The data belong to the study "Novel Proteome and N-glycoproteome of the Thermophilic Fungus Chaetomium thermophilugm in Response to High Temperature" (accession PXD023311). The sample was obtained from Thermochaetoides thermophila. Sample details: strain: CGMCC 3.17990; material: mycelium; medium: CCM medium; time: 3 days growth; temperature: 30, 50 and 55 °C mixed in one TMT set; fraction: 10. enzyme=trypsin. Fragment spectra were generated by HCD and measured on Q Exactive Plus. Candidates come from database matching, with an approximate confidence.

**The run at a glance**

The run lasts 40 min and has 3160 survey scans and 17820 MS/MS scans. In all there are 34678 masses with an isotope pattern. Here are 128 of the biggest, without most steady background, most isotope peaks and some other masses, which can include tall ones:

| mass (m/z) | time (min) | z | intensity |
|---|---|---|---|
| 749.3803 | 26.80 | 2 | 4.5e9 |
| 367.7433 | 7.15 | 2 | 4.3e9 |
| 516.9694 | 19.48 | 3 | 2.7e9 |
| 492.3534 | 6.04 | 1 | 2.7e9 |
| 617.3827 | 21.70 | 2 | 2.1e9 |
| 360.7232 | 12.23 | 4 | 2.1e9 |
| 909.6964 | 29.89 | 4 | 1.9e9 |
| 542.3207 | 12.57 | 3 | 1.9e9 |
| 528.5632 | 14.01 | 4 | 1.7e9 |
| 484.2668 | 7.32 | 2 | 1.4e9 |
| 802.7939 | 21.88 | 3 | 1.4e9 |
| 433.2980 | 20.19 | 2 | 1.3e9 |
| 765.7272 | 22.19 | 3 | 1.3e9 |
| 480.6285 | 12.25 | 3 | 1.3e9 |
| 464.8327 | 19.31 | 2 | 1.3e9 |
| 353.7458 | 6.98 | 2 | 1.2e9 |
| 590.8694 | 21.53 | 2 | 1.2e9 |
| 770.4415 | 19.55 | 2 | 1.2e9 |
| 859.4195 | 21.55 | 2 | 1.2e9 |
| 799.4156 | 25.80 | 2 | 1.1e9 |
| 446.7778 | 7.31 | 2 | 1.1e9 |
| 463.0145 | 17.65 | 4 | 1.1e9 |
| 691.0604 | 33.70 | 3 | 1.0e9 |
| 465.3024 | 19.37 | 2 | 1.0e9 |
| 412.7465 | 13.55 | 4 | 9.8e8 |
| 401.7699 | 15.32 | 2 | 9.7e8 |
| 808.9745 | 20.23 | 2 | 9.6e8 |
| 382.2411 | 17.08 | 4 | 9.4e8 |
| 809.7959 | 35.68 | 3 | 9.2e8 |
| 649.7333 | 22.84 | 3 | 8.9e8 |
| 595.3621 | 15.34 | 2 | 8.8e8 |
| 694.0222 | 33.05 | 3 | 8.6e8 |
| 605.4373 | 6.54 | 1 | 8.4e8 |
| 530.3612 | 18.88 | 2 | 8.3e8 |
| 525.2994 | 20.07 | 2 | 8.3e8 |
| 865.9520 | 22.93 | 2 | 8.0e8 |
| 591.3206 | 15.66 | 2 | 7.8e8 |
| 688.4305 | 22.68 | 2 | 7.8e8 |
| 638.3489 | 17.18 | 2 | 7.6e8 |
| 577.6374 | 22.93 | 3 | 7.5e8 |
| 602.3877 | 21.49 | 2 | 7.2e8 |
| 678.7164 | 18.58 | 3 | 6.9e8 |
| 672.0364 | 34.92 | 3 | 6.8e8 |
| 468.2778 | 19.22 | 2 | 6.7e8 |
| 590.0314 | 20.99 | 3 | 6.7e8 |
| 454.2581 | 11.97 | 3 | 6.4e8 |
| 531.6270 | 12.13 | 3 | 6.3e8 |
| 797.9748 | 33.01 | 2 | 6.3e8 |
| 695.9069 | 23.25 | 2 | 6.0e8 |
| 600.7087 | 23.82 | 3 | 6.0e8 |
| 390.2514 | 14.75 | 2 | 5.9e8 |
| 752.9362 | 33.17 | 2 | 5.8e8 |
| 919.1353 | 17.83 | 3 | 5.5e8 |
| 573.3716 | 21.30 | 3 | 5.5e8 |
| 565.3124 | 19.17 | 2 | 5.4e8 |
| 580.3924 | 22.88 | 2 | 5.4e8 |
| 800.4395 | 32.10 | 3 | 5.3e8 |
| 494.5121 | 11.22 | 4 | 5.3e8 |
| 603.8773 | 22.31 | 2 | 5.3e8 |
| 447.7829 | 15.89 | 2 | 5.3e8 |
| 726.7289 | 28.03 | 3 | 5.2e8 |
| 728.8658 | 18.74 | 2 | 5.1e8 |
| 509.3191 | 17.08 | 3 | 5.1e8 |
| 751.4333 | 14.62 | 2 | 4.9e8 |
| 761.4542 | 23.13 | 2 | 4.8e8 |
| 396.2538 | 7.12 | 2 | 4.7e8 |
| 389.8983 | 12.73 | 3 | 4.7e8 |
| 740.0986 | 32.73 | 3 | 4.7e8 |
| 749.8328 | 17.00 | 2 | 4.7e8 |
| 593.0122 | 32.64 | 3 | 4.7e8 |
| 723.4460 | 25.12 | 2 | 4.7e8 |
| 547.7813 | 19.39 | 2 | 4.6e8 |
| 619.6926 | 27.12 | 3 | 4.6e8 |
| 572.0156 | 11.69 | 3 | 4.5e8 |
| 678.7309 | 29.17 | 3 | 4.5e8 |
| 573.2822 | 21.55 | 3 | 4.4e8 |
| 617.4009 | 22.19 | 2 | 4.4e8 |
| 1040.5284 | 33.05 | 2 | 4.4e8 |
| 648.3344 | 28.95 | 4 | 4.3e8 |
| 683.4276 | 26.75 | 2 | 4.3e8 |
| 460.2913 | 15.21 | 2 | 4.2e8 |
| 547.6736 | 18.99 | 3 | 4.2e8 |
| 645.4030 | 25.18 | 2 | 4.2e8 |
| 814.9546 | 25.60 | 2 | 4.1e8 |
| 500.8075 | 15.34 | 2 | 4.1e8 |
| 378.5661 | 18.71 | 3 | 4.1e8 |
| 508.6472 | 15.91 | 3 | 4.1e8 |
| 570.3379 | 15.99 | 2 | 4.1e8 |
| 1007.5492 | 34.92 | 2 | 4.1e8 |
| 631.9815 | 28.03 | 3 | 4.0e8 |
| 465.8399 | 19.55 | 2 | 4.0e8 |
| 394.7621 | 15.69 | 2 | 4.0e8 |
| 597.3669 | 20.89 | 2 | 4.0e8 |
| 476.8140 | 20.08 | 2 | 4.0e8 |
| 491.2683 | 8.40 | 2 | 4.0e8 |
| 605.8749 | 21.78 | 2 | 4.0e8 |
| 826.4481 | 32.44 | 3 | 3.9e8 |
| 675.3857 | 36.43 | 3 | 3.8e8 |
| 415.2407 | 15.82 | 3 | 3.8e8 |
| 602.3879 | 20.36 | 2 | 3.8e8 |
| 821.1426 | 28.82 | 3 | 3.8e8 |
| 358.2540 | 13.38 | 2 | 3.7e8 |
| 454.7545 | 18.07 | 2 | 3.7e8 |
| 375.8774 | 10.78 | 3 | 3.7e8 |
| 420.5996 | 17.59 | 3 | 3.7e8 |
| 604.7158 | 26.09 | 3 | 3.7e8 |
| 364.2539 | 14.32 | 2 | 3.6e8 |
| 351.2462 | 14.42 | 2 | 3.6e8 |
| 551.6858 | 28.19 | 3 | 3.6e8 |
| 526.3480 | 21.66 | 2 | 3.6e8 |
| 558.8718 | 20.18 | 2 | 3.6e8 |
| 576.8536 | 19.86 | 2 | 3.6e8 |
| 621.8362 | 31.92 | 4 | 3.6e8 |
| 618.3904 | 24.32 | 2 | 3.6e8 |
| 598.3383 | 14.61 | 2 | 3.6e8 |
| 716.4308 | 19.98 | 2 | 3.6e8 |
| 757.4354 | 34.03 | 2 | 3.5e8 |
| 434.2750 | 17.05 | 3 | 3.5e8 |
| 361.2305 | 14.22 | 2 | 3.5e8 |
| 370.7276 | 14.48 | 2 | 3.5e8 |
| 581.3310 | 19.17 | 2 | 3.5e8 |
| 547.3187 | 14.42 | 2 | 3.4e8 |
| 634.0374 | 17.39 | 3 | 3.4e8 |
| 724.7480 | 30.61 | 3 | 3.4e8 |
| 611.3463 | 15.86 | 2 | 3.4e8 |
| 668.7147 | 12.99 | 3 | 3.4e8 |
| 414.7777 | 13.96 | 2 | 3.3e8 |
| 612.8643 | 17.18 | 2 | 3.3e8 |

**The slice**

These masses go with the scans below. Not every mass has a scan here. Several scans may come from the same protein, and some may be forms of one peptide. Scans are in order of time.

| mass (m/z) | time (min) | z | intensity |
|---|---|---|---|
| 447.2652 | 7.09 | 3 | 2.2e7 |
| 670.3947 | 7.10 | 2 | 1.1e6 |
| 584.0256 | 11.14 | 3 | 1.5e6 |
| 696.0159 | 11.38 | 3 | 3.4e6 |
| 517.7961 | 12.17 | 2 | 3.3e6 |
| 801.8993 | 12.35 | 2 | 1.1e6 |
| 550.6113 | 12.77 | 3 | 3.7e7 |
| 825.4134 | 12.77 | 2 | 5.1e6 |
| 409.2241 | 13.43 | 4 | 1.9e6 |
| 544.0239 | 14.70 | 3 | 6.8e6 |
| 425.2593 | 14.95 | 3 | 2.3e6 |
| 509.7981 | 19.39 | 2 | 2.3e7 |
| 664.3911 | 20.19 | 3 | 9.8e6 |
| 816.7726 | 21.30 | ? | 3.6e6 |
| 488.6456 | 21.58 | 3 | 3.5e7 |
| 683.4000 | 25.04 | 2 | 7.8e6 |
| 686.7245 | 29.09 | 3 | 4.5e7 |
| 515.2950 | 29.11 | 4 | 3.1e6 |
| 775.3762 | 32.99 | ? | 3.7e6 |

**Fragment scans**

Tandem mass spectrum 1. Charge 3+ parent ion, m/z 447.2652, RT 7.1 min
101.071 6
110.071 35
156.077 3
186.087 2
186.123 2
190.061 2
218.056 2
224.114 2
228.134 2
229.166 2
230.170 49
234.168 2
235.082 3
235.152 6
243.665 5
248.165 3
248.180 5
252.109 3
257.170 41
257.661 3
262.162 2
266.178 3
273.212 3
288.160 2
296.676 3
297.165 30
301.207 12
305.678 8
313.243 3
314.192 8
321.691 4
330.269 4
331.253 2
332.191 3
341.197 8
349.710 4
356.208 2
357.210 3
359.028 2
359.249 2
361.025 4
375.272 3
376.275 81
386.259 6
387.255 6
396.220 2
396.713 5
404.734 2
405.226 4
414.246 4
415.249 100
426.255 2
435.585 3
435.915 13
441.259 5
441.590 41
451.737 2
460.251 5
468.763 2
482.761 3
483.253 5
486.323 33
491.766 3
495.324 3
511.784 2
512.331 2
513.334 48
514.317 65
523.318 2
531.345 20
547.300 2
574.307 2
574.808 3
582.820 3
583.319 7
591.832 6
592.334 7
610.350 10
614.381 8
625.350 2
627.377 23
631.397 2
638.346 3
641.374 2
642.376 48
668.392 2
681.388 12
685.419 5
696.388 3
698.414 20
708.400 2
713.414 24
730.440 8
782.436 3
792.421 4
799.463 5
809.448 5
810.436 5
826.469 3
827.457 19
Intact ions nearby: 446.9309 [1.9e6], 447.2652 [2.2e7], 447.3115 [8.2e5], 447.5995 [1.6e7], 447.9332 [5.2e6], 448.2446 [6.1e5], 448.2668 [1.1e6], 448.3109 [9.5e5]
Best candidate: [TMT6plex]-ANVQANHK[TMT6plex] (99%)
Peak identities: Q immonium at 101.071, H immonium at 110.071, AN internal at 186.087, NH-CO internal at 224.114, VQ internal at 228.134, intact tag at 230.170, NH internal at 252.109, y2^2+ at 257.170, a1 at 273.212, b1 at 301.207, y3-NH3^2+ at 305.678, y3^2+ at 314.192, y4-NH3^2+ at 341.197, y4^2+ at 349.710, y1-NH3 at 359.249, y1 at 376.275, a2 at 387.255, y5-NH3^2+ at 405.226, b2 at 415.249, precursor-H2O^3+ at 441.259, precursor-NH3^3+ at 441.590, b7^2+ at 482.761, a3 at 486.323, y2-H2O at 495.324, y7-NH3^2+ at 511.784, y2 at 513.334, b3 at 514.317, y3-NH3 at 610.350, a4 at 614.381, b4-NH3 at 625.350, y3 at 627.377, b4 at 642.376, y4-NH3 at 681.388, a5 at 685.419, b5-NH3 at 696.388, y4 at 698.414, b5 at 713.414, a6 at 799.463, b6-H2O at 809.448, b6-NH3 at 810.436, y5 at 826.469, b6 at 827.457

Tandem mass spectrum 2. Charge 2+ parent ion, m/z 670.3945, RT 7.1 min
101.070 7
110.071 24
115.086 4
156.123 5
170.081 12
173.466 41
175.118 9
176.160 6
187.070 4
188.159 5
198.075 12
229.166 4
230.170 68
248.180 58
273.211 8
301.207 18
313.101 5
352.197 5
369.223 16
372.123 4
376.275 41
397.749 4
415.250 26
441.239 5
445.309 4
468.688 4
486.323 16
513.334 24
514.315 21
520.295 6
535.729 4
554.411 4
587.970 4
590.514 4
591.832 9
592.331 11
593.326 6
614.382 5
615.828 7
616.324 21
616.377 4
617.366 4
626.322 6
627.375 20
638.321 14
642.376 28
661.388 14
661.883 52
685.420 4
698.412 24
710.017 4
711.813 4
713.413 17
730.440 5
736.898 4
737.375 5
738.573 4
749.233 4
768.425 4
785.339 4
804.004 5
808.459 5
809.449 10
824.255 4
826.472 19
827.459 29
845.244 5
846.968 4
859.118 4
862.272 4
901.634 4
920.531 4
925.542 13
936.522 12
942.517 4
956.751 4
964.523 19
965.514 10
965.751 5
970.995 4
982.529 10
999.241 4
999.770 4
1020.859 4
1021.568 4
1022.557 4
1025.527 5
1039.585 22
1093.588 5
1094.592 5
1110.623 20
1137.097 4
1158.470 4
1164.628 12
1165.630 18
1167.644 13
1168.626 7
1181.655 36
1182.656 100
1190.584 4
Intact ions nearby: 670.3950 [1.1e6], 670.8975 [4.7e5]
Same neutral mass as scan 1, at another charge and at about the same time. Shared peaks include that scan's b4, b5, b6, y1, y2, y3, y4 and y5.
Best candidate: [TMT6plex]-ANVQANHK[TMT6plex] (99%)
Peak identities: Q immonium at 101.070, H immonium at 110.071, intact tag at 230.170, a1 at 273.211, b1 at 301.207, y1 at 376.275, b2 at 415.250, a3 at 486.323, y2 at 513.334, b3 at 514.315, y7^2+ at 520.295, a4 at 614.382, y3 at 627.375, b4 at 642.376, precursor-H2O^2+ at 661.388, precursor-NH3^2+ at 661.883, a5 at 685.420, y4 at 698.412, b5 at 713.413, b6-H2O at 809.449, y5 at 826.472, b6 at 827.459, y6 at 925.542, a7 at 936.522, b7 at 964.523, y7-NH3 at 1022.557, y7 at 1039.585

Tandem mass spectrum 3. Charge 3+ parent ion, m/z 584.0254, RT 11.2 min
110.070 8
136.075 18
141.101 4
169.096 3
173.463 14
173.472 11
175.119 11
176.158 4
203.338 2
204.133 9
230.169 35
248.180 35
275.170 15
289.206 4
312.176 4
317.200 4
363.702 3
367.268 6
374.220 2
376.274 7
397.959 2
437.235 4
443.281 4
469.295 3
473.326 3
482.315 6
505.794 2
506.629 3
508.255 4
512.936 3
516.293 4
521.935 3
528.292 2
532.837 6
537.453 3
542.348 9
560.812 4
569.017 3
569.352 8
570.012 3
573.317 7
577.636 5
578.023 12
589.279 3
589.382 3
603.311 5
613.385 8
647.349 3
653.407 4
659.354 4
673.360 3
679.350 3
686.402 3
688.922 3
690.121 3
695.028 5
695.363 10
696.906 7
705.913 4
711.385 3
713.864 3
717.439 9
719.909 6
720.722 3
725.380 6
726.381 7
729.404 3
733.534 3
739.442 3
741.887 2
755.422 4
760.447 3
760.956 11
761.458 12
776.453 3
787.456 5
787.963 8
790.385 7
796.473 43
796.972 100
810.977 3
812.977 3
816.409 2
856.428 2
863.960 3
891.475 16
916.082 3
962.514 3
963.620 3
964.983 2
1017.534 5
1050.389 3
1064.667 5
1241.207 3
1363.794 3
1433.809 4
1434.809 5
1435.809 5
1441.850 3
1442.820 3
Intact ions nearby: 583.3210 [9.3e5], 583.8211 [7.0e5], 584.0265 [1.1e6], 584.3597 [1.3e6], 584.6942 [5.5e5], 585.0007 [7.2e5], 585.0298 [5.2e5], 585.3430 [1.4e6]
Best candidate: [TMT6plex]-SGAQITTEK[TMT6plex]K[TMT6plex] (90%)
Peak identities: intact tag at 230.169, a1 at 289.206, b1 at 317.200, y2^2+ at 367.268, b2 at 374.220, y1 at 376.274, y4^2+ at 482.315, y5^2+ at 532.837, b4 at 573.317, precursor-H2O^3+ at 578.023, y6^2+ at 589.382, y7^2+ at 653.407, b5 at 686.402, y8^2+ at 688.922, y9^2+ at 717.439, y2 at 733.534, b6 at 787.456, y4 at 963.620, b8 at 1017.534, y5 at 1064.667

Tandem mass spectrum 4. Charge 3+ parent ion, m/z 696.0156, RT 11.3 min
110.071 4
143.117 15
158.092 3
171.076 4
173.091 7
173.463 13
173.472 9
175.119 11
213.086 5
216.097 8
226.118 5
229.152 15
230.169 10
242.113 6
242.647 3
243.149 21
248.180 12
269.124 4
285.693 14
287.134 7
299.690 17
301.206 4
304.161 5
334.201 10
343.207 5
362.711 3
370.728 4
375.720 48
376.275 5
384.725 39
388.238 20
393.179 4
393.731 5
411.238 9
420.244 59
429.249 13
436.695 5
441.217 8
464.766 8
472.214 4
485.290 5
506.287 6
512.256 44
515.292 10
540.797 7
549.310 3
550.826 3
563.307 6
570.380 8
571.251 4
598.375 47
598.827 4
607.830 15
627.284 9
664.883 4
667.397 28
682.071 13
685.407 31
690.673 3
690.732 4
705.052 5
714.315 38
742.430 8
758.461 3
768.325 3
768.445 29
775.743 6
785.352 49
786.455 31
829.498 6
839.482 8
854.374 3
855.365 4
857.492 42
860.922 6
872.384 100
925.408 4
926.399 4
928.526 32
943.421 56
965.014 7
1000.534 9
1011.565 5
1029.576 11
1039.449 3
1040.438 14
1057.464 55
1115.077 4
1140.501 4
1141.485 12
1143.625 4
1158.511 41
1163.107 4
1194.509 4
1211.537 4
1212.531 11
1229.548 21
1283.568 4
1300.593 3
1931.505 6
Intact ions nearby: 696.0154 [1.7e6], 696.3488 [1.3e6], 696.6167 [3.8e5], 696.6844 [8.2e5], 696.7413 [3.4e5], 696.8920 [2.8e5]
Best candidate: [TMT6plex]-ASPISTAATNASASDAHER (99%)
Peak identities: H immonium at 110.071, y1-NH3 at 158.092, TA internal at 173.091, y1 at 175.119, TN internal at 216.097, intact tag at 230.169, y2-NH3 at 287.134, b1 at 301.206, y2 at 304.161, b2 at 388.238, y7^2+ at 393.179, y8^2+ at 436.695, y3 at 441.217, y9^2+ at 472.214, b3 at 485.290, y4 at 512.256, a4 at 570.380, y11-NH3^2+ at 571.251, b4 at 598.375, y5 at 627.284, b5-H2O at 667.397, b5 at 685.407, y6 at 714.315, a6 at 758.461, y7-NH3 at 768.325, b6-H2O at 768.445, y7 at 785.352, b6 at 786.455, a7 at 829.498, b7-H2O at 839.482, y8-H2O at 854.374, y8-NH3 at 855.365, b7 at 857.492, y8 at 872.384, y9-H2O at 925.408, y9-NH3 at 926.399, b8 at 928.526, y9 at 943.421, b9-H2O at 1011.565, b9 at 1029.576, y10-H2O at 1039.449, y10-NH3 at 1040.438, y10 at 1057.464, y11-H2O at 1140.501, y11-NH3 at 1141.485, b10 at 1143.625, y11 at 1158.511, y12-H2O at 1211.537, y12-NH3 at 1212.531, y12 at 1229.548, y13-NH3 at 1283.568, y13 at 1300.593

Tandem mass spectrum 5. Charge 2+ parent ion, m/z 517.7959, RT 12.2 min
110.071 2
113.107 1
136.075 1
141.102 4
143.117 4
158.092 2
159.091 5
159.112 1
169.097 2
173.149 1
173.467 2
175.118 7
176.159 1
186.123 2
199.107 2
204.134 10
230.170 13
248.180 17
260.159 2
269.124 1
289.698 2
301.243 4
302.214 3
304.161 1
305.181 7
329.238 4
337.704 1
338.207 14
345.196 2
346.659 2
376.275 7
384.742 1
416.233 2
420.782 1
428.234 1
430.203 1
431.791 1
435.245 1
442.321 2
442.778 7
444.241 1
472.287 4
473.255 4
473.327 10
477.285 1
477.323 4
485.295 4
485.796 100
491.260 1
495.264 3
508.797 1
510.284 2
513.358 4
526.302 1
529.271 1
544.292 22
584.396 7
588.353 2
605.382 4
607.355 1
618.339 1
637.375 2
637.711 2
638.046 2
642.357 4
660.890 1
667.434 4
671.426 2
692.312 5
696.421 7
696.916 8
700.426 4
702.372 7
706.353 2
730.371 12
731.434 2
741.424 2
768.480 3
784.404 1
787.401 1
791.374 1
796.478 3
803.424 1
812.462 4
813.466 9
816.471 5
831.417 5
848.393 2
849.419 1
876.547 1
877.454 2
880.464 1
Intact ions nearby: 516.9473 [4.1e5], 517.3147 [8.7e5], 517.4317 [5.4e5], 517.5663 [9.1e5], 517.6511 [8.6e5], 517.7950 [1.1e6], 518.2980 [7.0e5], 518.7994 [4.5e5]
Best candidate: [TMT6plex]-VLAAM[Oxidation]ER (90%)
Peak identities: y1-NH3 at 158.092, y1 at 175.118, intact tag at 230.170, a1 at 301.243, y2 at 304.161, b1 at 329.238, b2 at 442.321, precursor-CH4SO^2+ at 485.796, b3 at 513.358, y5-CH4SO at 529.271, b4 at 584.396, y6-CH4SO at 642.357, b5-CH4SO at 667.434, y6 at 706.353, b5 at 731.434, b6-CH4SO at 796.478

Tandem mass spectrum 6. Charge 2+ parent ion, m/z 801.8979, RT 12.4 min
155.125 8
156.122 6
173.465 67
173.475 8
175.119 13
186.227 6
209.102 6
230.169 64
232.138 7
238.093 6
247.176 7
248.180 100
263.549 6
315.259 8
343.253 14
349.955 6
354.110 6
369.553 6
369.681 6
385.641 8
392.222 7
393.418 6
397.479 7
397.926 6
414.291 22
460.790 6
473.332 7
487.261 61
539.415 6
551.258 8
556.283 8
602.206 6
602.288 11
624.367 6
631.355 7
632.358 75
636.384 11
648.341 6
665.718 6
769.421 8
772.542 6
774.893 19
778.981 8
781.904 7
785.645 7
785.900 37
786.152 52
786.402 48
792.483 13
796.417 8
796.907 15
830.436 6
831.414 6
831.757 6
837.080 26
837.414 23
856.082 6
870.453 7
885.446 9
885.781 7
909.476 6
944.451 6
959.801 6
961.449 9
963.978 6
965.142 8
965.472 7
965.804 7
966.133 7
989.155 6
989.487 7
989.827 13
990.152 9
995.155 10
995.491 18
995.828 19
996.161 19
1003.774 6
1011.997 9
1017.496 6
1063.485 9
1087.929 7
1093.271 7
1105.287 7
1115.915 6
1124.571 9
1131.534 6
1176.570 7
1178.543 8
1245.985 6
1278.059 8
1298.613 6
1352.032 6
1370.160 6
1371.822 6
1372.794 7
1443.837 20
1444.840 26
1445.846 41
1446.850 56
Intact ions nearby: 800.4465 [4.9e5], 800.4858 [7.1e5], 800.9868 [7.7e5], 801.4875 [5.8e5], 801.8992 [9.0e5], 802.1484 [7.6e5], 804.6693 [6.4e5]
Best candidate: unidentified

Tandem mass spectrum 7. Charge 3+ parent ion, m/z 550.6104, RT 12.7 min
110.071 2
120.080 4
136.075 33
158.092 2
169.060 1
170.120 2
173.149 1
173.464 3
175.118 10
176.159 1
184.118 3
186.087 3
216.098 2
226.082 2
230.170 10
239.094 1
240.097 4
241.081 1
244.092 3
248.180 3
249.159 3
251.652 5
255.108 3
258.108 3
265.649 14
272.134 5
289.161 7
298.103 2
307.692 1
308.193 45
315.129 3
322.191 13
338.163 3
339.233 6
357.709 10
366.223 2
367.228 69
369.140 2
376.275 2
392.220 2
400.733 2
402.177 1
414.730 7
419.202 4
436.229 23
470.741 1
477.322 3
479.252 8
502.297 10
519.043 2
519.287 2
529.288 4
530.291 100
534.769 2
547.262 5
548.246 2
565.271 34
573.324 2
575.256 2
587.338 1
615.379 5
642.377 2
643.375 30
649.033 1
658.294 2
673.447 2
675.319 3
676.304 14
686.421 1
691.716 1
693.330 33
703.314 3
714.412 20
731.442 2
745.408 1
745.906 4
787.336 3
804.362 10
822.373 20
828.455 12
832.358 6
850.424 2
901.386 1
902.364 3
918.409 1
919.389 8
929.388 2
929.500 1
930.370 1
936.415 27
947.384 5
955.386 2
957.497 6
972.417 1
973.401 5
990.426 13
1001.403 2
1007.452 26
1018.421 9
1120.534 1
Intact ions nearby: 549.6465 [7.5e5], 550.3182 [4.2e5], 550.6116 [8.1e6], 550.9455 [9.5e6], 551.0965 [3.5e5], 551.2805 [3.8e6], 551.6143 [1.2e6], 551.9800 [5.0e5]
Best candidate: [TMT6plex]-HYIANEQEFNR (99%)
Peak identities: H immonium at 110.071, F immonium at 120.080, Y immonium at 136.075, y1-NH3 at 158.092, y1 at 175.118, b1^2+ at 184.118, AN internal at 186.087, NE-CO internal at 216.098, NE-H2O internal at 226.082, intact tag at 230.170, EQ-H2O internal at 240.097, NE internal at 244.092, EQ internal at 258.108, b2^2+ at 265.649, y2-NH3 at 272.134, y2 at 289.161, ANE internal at 315.129, b3^2+ at 322.191, y5-H2O^2+ at 338.163, a1 at 339.233, b4^2+ at 357.709, b1 at 367.228, b5^2+ at 414.730, y3-NH3 at 419.202, y3 at 436.229, b6-NH3^2+ at 470.741, b6^2+ at 479.252, a2 at 502.297, b2 at 530.291, b7-NH3^2+ at 534.769, y4-H2O at 547.262, y4-NH3 at 548.246, y4 at 565.271, a3 at 615.379, b3 at 643.375, y5-H2O at 675.319, y5-NH3 at 676.304, a4 at 686.421, y5 at 693.330, b4 at 714.412, y6-H2O at 804.362, y6 at 822.373, b5 at 828.455, y7-H2O at 918.409, y7-NH3 at 919.389, a6 at 929.500, y7 at 936.415, b6 at 957.497, y8-NH3 at 990.426, y8 at 1007.452, y9 at 1120.534

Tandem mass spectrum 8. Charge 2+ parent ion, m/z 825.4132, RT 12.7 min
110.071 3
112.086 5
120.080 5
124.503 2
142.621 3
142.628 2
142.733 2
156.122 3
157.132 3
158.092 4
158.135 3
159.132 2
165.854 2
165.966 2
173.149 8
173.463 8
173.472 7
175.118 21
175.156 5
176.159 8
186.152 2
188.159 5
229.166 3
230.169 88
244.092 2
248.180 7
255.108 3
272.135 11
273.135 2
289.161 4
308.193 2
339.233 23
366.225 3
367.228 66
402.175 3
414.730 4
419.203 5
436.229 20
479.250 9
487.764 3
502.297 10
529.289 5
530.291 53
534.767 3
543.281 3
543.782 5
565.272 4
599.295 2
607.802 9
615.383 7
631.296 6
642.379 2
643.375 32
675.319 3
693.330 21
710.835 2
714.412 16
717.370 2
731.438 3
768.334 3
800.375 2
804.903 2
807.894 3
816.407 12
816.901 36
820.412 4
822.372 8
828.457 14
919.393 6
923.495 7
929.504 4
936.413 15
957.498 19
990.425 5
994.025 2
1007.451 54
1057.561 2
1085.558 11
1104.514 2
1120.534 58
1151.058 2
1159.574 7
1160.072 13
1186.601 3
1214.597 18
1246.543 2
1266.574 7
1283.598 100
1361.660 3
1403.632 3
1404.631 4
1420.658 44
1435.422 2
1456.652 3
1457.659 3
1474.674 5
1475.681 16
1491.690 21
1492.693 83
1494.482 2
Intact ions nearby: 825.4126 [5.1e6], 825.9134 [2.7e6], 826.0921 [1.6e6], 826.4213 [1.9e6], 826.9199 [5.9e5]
Same neutral mass as scan 7, in a different charge state and at about the same time. Recurring here: scan 7's y2, y3, y4, y5, y6, y7, y8 and y9.
Best candidate: [TMT6plex]-HYIANEQEFNR (99%)
Peak identities: H immonium at 110.071, R-NH3 immonium at 112.086, F immonium at 120.080, y1-NH3 at 158.092, y1 at 175.118, intact tag at 230.169, NE internal at 244.092, y2-NH3 at 272.135, y2 at 289.161, a1 at 339.233, b1 at 367.228, b5^2+ at 414.730, y3-NH3 at 419.203, y3 at 436.229, b6^2+ at 479.250, a2 at 502.297, b2 at 530.291, b7-NH3^2+ at 534.767, b7^2+ at 543.281, y4 at 565.272, b8-NH3^2+ at 599.295, b8^2+ at 607.802, a3 at 615.383, b3 at 643.375, y5-H2O at 675.319, y5 at 693.330, b4 at 714.412, precursor-H2O^2+ at 816.407, precursor-NH3^2+ at 816.901, y6 at 822.372, b5 at 828.457, y7-NH3 at 919.393, a6 at 929.504, y7 at 936.413, b6 at 957.498, y8-NH3 at 990.425, y8 at 1007.451, a7 at 1057.561, b7 at 1085.558, y9 at 1120.534, a8 at 1186.601, b8 at 1214.597, y10-NH3 at 1266.574, y10 at 1283.598, b9 at 1361.660

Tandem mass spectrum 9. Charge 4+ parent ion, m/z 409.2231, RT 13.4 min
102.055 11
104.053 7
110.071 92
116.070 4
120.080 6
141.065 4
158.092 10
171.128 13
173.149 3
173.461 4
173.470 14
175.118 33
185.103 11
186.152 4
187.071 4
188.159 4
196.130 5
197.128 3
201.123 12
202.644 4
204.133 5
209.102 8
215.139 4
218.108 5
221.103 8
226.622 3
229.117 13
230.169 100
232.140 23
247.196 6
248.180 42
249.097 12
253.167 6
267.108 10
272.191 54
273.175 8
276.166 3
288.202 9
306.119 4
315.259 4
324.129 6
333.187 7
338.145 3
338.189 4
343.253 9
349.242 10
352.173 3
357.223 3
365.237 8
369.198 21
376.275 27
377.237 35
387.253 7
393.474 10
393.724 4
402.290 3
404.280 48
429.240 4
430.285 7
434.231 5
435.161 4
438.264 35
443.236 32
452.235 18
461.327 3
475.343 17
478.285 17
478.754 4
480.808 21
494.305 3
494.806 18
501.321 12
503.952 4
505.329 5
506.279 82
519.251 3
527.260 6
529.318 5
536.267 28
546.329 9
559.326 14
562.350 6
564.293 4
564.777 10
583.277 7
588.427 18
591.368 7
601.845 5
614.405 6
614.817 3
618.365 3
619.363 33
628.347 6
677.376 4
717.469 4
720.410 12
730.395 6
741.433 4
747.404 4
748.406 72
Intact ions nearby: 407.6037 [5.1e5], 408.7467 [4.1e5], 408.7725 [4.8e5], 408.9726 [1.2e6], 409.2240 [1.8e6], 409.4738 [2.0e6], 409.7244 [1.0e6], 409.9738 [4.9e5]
Best candidate: no peptide assigned

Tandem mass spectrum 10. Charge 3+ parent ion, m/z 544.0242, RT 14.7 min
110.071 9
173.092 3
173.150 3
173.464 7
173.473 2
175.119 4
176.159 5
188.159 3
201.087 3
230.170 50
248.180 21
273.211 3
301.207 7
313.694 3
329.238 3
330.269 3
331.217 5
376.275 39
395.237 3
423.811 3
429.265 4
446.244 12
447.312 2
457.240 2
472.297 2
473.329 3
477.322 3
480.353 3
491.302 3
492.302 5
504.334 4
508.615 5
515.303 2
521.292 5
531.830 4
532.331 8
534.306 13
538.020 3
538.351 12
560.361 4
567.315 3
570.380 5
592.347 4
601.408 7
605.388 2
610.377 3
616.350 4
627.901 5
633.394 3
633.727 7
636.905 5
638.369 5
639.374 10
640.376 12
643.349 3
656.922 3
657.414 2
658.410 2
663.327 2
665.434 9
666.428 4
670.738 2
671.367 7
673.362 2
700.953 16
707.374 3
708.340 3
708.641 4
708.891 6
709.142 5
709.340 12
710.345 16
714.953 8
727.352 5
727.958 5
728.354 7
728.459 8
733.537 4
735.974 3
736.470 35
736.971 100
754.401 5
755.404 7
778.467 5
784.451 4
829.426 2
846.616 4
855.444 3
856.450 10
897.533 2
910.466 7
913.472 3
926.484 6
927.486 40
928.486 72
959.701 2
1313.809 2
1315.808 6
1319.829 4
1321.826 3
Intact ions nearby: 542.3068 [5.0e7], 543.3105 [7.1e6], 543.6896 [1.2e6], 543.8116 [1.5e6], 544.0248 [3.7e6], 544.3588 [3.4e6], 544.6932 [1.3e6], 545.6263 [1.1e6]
Best candidate: [TMT6plex]-AQNQLLK[TMT6plex]K[TMT6plex] (90%)
Peak identities: intact tag at 230.170, a1 at 273.211, b1 at 301.207, y1 at 376.275, y3^2+ at 423.811, b2 at 429.265, y4^2+ at 480.353, precursor-H2O^3+ at 538.020, precursor-NH3^3+ at 538.351, y6^2+ at 601.408, b7^2+ at 627.901, y7-NH3^2+ at 656.922, y7^2+ at 665.434, b4 at 671.367, y2 at 733.537, b5 at 784.451, y3 at 846.616, b6 at 897.533, y4 at 959.701

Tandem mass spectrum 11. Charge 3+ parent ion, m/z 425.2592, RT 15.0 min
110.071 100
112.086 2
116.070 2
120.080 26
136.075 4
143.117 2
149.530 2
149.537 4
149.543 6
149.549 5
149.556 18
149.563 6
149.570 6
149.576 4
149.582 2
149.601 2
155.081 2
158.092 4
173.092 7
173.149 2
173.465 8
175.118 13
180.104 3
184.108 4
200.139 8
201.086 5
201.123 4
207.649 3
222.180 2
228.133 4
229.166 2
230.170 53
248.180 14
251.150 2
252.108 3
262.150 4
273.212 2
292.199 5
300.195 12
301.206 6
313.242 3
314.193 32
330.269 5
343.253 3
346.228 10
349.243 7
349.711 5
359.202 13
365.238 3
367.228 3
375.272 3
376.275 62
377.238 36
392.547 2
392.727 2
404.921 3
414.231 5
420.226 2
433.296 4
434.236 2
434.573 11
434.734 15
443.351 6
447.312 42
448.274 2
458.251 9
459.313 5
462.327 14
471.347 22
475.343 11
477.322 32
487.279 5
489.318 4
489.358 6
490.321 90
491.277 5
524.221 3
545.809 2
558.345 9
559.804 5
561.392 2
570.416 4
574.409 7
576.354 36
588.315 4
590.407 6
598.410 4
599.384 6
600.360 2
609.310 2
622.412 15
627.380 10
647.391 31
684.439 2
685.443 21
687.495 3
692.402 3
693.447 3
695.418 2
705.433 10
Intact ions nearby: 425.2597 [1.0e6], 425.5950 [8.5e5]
Best candidate: [TMT6plex]-FLHAEAK[TMT6plex] (99%)
Peak identities: H immonium at 110.071, F immonium at 120.080, AE-CO internal at 173.092, AE internal at 201.086, intact tag at 230.170, LH internal at 251.150, b3^2+ at 314.193, a1 at 349.243, b4^2+ at 349.711, y1 at 376.275, b1 at 377.238, y5^2+ at 392.727, b5^2+ at 414.231, y2 at 447.312, a2 at 462.327, b2 at 490.321, y3-H2O at 558.345, y3 at 576.354, a3 at 599.384, b3 at 627.380, y4 at 647.391

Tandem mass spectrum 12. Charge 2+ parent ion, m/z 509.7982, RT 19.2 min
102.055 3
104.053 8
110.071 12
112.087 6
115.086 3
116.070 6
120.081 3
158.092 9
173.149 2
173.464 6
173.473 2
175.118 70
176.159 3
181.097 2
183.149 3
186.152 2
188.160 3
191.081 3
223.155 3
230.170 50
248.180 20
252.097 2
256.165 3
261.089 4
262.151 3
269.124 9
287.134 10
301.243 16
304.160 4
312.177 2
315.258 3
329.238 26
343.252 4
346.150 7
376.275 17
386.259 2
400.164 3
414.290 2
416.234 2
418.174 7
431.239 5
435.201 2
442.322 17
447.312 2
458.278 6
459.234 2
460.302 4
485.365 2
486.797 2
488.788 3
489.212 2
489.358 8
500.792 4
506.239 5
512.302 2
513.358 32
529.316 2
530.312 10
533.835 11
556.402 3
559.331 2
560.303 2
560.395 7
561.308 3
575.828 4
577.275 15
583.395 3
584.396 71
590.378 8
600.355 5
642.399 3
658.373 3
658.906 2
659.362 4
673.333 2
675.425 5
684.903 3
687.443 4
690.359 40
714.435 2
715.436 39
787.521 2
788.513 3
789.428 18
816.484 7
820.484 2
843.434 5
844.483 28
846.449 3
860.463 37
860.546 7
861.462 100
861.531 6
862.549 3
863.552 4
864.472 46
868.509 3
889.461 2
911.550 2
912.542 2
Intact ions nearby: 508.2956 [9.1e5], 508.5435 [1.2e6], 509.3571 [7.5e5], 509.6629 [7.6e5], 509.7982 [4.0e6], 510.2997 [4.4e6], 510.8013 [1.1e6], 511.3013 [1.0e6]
Relative to scan 5, the neutral mass is about 16.00 Da lighter. Shared peaks include that scan's b1, b2, b3, b4, y1 and y2. Shifted by that mass: that scan's b5 to 715.436, y6 to 690.359.
Best candidate: [TMT6plex]-VLAAMER (99%)
Peak identities: E immonium at 102.055, M immonium at 104.053, R-NH3 immonium at 112.087, y1-NH3 at 158.092, y1 at 175.118, intact tag at 230.170, LAA internal at 256.165, ME internal at 261.089, y2-NH3 at 287.134, a1 at 301.243, y2 at 304.160, b1 at 329.238, y3-NH3 at 418.174, y3 at 435.201, b2 at 442.322, a3 at 485.365, y4-NH3 at 489.212, precursor-H2O^2+ at 500.792, y4 at 506.239, b3 at 513.358, a4 at 556.402, y5 at 577.275, b4 at 584.396, y6-NH3 at 673.333, a5 at 687.443, y6 at 690.359, b5 at 715.436, a6 at 816.484, b6 at 844.483

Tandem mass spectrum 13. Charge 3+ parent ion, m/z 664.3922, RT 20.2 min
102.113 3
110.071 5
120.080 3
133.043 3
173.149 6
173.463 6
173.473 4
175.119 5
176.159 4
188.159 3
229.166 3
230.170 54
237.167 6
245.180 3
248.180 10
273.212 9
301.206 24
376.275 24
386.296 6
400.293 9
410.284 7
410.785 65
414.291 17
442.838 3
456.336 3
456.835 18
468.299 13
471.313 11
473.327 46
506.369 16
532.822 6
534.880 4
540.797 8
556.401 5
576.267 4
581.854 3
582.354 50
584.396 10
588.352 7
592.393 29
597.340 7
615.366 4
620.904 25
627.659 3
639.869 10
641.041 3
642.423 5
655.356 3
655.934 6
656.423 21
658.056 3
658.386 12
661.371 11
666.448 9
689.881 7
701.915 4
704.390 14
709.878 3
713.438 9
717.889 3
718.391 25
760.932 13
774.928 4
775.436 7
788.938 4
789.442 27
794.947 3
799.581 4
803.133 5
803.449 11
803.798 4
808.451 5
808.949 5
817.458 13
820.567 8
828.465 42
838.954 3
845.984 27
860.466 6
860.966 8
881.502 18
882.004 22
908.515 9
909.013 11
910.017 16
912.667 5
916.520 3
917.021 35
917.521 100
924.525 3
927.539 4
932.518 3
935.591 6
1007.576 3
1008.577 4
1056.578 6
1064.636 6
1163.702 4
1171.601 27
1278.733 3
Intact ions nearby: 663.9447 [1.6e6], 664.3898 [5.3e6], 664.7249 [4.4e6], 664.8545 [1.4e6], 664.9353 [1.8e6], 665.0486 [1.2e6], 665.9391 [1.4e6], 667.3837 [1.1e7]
Best candidate: [TMT6plex]-ALGIEDVEDSK[TMT6plex]K[TMT6plex] (99%)
Peak identities: intact tag at 230.170, a1 at 273.212, b1 at 301.206, y1 at 376.275, a2 at 386.296, y3^2+ at 410.785, b2 at 414.291, y4^2+ at 468.299, b3 at 471.313, y5^2+ at 532.822, a4 at 556.401, y6^2+ at 582.354, b4 at 584.396, y7^2+ at 639.869, precursor-H2O^3+ at 658.386, y8^2+ at 704.390, b5 at 713.438, y9^2+ at 760.932, y10^2+ at 789.442, b11^2+ at 808.451, b11^2+ isotope at 808.949, y3 at 820.567, b6 at 828.465, y11^2+ at 845.984, b7 at 927.539, y4 at 935.591, b8 at 1056.578, y5 at 1064.636, y6 at 1163.702, b9 at 1171.601, y7 at 1278.733

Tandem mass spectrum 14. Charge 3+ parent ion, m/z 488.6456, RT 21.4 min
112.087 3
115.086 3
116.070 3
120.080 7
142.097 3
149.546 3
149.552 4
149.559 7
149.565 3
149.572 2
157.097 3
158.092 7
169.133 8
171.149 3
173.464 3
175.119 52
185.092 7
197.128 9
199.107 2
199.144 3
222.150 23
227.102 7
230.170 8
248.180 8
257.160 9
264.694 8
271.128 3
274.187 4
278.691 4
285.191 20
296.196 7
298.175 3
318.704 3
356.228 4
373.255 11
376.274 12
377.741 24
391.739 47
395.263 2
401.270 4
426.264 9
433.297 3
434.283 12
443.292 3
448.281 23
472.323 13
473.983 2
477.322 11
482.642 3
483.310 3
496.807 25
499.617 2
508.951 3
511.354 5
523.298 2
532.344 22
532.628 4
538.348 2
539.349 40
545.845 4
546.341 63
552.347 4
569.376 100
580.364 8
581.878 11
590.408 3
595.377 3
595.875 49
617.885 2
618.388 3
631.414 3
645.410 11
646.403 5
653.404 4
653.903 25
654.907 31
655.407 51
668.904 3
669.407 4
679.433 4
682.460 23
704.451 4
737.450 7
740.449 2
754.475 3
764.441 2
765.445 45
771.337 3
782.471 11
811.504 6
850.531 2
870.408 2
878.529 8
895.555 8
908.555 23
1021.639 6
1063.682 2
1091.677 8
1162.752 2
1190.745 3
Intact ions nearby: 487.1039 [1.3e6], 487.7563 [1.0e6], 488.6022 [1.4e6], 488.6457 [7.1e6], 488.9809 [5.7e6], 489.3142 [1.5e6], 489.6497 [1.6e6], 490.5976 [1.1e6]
Best candidate: [TMT6plex]-GRLPEIPVVVR (99%)
Peak identities: R-NH3 immonium at 112.087, y1-NH3 at 158.092, PV-CO internal at 169.133, VV-CO internal at 171.149, y1 at 175.119, PV internal at 197.128, PE-CO internal at 199.107, VV internal at 199.144, b2^2+ at 222.150, PE internal at 227.102, intact tag at 230.170, y2-NH3 at 257.160, y2 at 274.187, b3^2+ at 278.691, y5^2+ at 285.191, PVV internal at 296.196, b4-NH3^2+ at 318.704, y3-NH3 at 356.228, y3 at 373.255, b5^2+ at 391.739, PVVV internal at 395.263, b2-NH3 at 426.264, b2 at 443.292, b6^2+ at 448.281, y4 at 472.323, precursor-H2O^3+ at 482.642, b7^2+ at 496.807, b3-NH3 at 539.349, b8^2+ at 546.341, y5-NH3 at 552.347, y5 at 569.376, y10-H2O^2+ at 580.364, b9^2+ at 595.875, b10^2+ at 645.410, y6 at 682.460, a5 at 754.475, b5-NH3 at 765.445, b5 at 782.471, y7 at 811.504, b6-NH3 at 878.529, b6 at 895.555, y8 at 908.555, y9 at 1021.639, a8 at 1063.682, b8 at 1091.677, a9 at 1162.752, b9 at 1190.745

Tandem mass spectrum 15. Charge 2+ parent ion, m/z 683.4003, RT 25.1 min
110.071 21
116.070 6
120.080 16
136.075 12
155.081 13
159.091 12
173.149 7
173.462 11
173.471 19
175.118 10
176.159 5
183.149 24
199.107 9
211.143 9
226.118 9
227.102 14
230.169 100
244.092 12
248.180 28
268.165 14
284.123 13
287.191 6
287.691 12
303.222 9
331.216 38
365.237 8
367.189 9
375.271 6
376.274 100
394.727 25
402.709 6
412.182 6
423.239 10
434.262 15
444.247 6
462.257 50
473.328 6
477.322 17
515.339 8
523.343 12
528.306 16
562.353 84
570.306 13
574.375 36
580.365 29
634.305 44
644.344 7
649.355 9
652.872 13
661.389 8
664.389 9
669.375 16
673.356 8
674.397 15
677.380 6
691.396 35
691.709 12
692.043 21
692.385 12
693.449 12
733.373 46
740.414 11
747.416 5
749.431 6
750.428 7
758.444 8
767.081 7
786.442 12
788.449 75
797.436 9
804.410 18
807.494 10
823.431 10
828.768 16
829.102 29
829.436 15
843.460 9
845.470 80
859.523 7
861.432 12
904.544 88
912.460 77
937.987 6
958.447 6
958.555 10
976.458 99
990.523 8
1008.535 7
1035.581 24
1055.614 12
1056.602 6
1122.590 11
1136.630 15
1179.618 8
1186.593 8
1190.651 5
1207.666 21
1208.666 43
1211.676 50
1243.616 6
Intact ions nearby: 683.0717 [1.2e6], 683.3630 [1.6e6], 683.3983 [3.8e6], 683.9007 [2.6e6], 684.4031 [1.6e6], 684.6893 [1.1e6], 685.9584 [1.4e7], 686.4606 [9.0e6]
Best candidate: [TMT6plex]-TMPNLGFK[TMT6plex] (99%)
Peak identities: F immonium at 120.080, intact tag at 230.169, a1 at 303.222, b1 at 331.216, y1 at 376.274, a2 at 434.262, b2-H2O at 444.247, b2 at 462.257, y2 at 523.343, y3-H2O at 562.353, y3 at 580.365, b4 at 673.356, precursor-H2O^2+ at 674.397, y4 at 693.449, a5 at 758.444, b5 at 786.442, y5 at 807.494, b6 at 843.460, y6 at 904.544, b7 at 990.523, y7 at 1035.581

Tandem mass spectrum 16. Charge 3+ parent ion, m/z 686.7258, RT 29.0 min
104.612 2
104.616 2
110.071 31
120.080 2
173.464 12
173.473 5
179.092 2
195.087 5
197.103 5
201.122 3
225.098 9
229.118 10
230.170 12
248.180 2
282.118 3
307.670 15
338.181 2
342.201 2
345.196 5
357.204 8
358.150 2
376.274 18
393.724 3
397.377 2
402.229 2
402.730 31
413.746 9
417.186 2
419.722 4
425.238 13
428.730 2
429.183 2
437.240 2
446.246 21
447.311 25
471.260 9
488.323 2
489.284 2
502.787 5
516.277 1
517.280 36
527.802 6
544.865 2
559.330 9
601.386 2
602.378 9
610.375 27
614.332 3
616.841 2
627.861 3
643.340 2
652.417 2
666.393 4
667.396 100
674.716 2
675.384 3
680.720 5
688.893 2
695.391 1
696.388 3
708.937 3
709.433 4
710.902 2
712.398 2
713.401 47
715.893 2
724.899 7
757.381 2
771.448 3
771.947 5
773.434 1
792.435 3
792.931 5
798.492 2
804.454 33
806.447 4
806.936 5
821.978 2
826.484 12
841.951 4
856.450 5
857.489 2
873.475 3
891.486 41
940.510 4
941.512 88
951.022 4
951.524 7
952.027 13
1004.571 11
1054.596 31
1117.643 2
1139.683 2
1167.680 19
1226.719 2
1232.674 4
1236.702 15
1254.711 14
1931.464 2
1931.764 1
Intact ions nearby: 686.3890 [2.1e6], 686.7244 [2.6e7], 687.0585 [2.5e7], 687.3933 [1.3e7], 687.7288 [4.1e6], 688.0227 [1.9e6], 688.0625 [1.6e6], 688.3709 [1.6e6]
Best candidate: [TMT6plex]-DTAPVIDLLSHGYAK[TMT6plex] (99%)
Peak identities: H immonium at 110.071, HG internal at 195.087, SH-CO internal at 197.103, LS internal at 201.122, SH internal at 225.098, ID internal at 229.118, intact tag at 230.170, SHG internal at 282.118, LSH internal at 338.181, IDL internal at 342.201, b1 at 345.196, HGY internal at 358.150, y1 at 376.274, y5^2+ at 402.730, PVID internal at 425.238, y6-H2O^2+ at 437.240, b2 at 446.246, y2 at 447.311, a3 at 489.284, y7^2+ at 502.787, b3 at 517.280, y8^2+ at 559.330, y3 at 610.375, b4 at 614.332, y9^2+ at 616.841, y4 at 667.396, precursor-H2O^3+ at 680.720, b5-H2O at 695.391, b11^2+ at 696.388, b5 at 713.401, b12-H2O^2+ at 715.893, b12^2+ at 724.899, y12^2+ at 771.448, y12^2+ isotope at 771.947, a6 at 798.492, y5 at 804.454, b6 at 826.484, b14^2+ at 841.951, y14^2+ at 857.489, y6-H2O at 873.475, y6 at 891.486, b7 at 941.512, y7 at 1004.571, b8 at 1054.596, a9 at 1139.683, b9 at 1167.680, a10 at 1226.719, y9 at 1232.674, b10-H2O at 1236.702, b10 at 1254.711

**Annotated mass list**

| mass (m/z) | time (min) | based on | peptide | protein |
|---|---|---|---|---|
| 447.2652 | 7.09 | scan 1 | [TMT6plex]-ANVQANHK[TMT6plex] | Beta-glucosidase cel3A (G0SG40) |
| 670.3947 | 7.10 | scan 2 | [TMT6plex]-ANVQANHK[TMT6plex] | Beta-glucosidase cel3A (G0SG40) |
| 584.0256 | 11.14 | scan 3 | [TMT6plex]-SGAQITTEK[TMT6plex]K[TMT6plex] | Multiprotein-bridging factor 1 (G0SDD5) |
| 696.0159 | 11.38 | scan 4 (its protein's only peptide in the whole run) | [TMT6plex]-ASPISTAATNASASDAHER | adenine phosphoribosyltransferase (G0SCX6) (rests on one peptide) |
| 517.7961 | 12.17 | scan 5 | [TMT6plex]-VLAAM[Oxidation]ER | Multiprotein-bridging factor 1 (G0SDD5) |
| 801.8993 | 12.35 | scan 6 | unknown | - |
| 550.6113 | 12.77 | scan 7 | [TMT6plex]-HYIANEQEFNR | Beta-glucosidase cel3A (G0SG40) |
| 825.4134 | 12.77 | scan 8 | [TMT6plex]-HYIANEQEFNR | Beta-glucosidase cel3A (G0SG40) |
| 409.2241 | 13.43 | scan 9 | unknown | - |
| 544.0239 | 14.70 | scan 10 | [TMT6plex]-AQNQLLK[TMT6plex]K[TMT6plex] | Beta-glucosidase cel3A (G0SG40) |
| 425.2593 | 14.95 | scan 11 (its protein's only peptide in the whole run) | [TMT6plex]-FLHAEAK[TMT6plex] | Ribosome biogenesis protein Urb1 (G0S5S0) (rests on one peptide) |
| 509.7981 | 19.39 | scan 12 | [TMT6plex]-VLAAMER | Multiprotein-bridging factor 1 (G0SDD5) |
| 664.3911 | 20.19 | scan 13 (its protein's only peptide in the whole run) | [TMT6plex]-ALGIEDVEDSK[TMT6plex]K[TMT6plex] | WIBG Mago-binding domain-containing protein (G0SC95) (rests on one peptide) |
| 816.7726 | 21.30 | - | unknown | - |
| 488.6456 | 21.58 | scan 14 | [TMT6plex]-GRLPEIPVVVR | Large ribosomal subunit protein uL15 (G0SGT6) |
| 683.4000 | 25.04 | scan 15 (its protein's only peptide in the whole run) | [TMT6plex]-TMPNLGFK[TMT6plex] | J domain-containing protein (G0RZ42) (rests on one peptide) |
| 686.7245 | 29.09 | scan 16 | [TMT6plex]-DTAPVIDLLSHGYAK[TMT6plex] | Large ribosomal subunit protein uL15 (G0SGT6) |
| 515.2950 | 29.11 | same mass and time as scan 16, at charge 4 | [TMT6plex]-DTAPVIDLLSHGYAK[TMT6plex] | Large ribosomal subunit protein uL15 (G0SGT6) |
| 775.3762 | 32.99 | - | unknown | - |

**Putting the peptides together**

- Scans 1, 2, 7, 8 and 10: 3 peptides of Beta-glucosidase cel3A (CTHT_0064940, G0SG40, Chaetomium thermophilum). These scans cover residues 186-196, 245-252 and 339-346 of its 734 residues.
- Scans 3, 5 and 12: 2 peptides of Multiprotein-bridging factor 1 (CTHT_0051400, G0SDD5, Chaetomium thermophilum). These scans cover residues 39-48 and 134-140 of its 162 residues.
- Scans 14 and 16: 2 peptides of Large ribosomal subunit protein uL15 (CTHT_0067510, G0SGT6, Chaetomium thermophilum). These scans cover residues 112-126 and 131-141 of its 164 residues.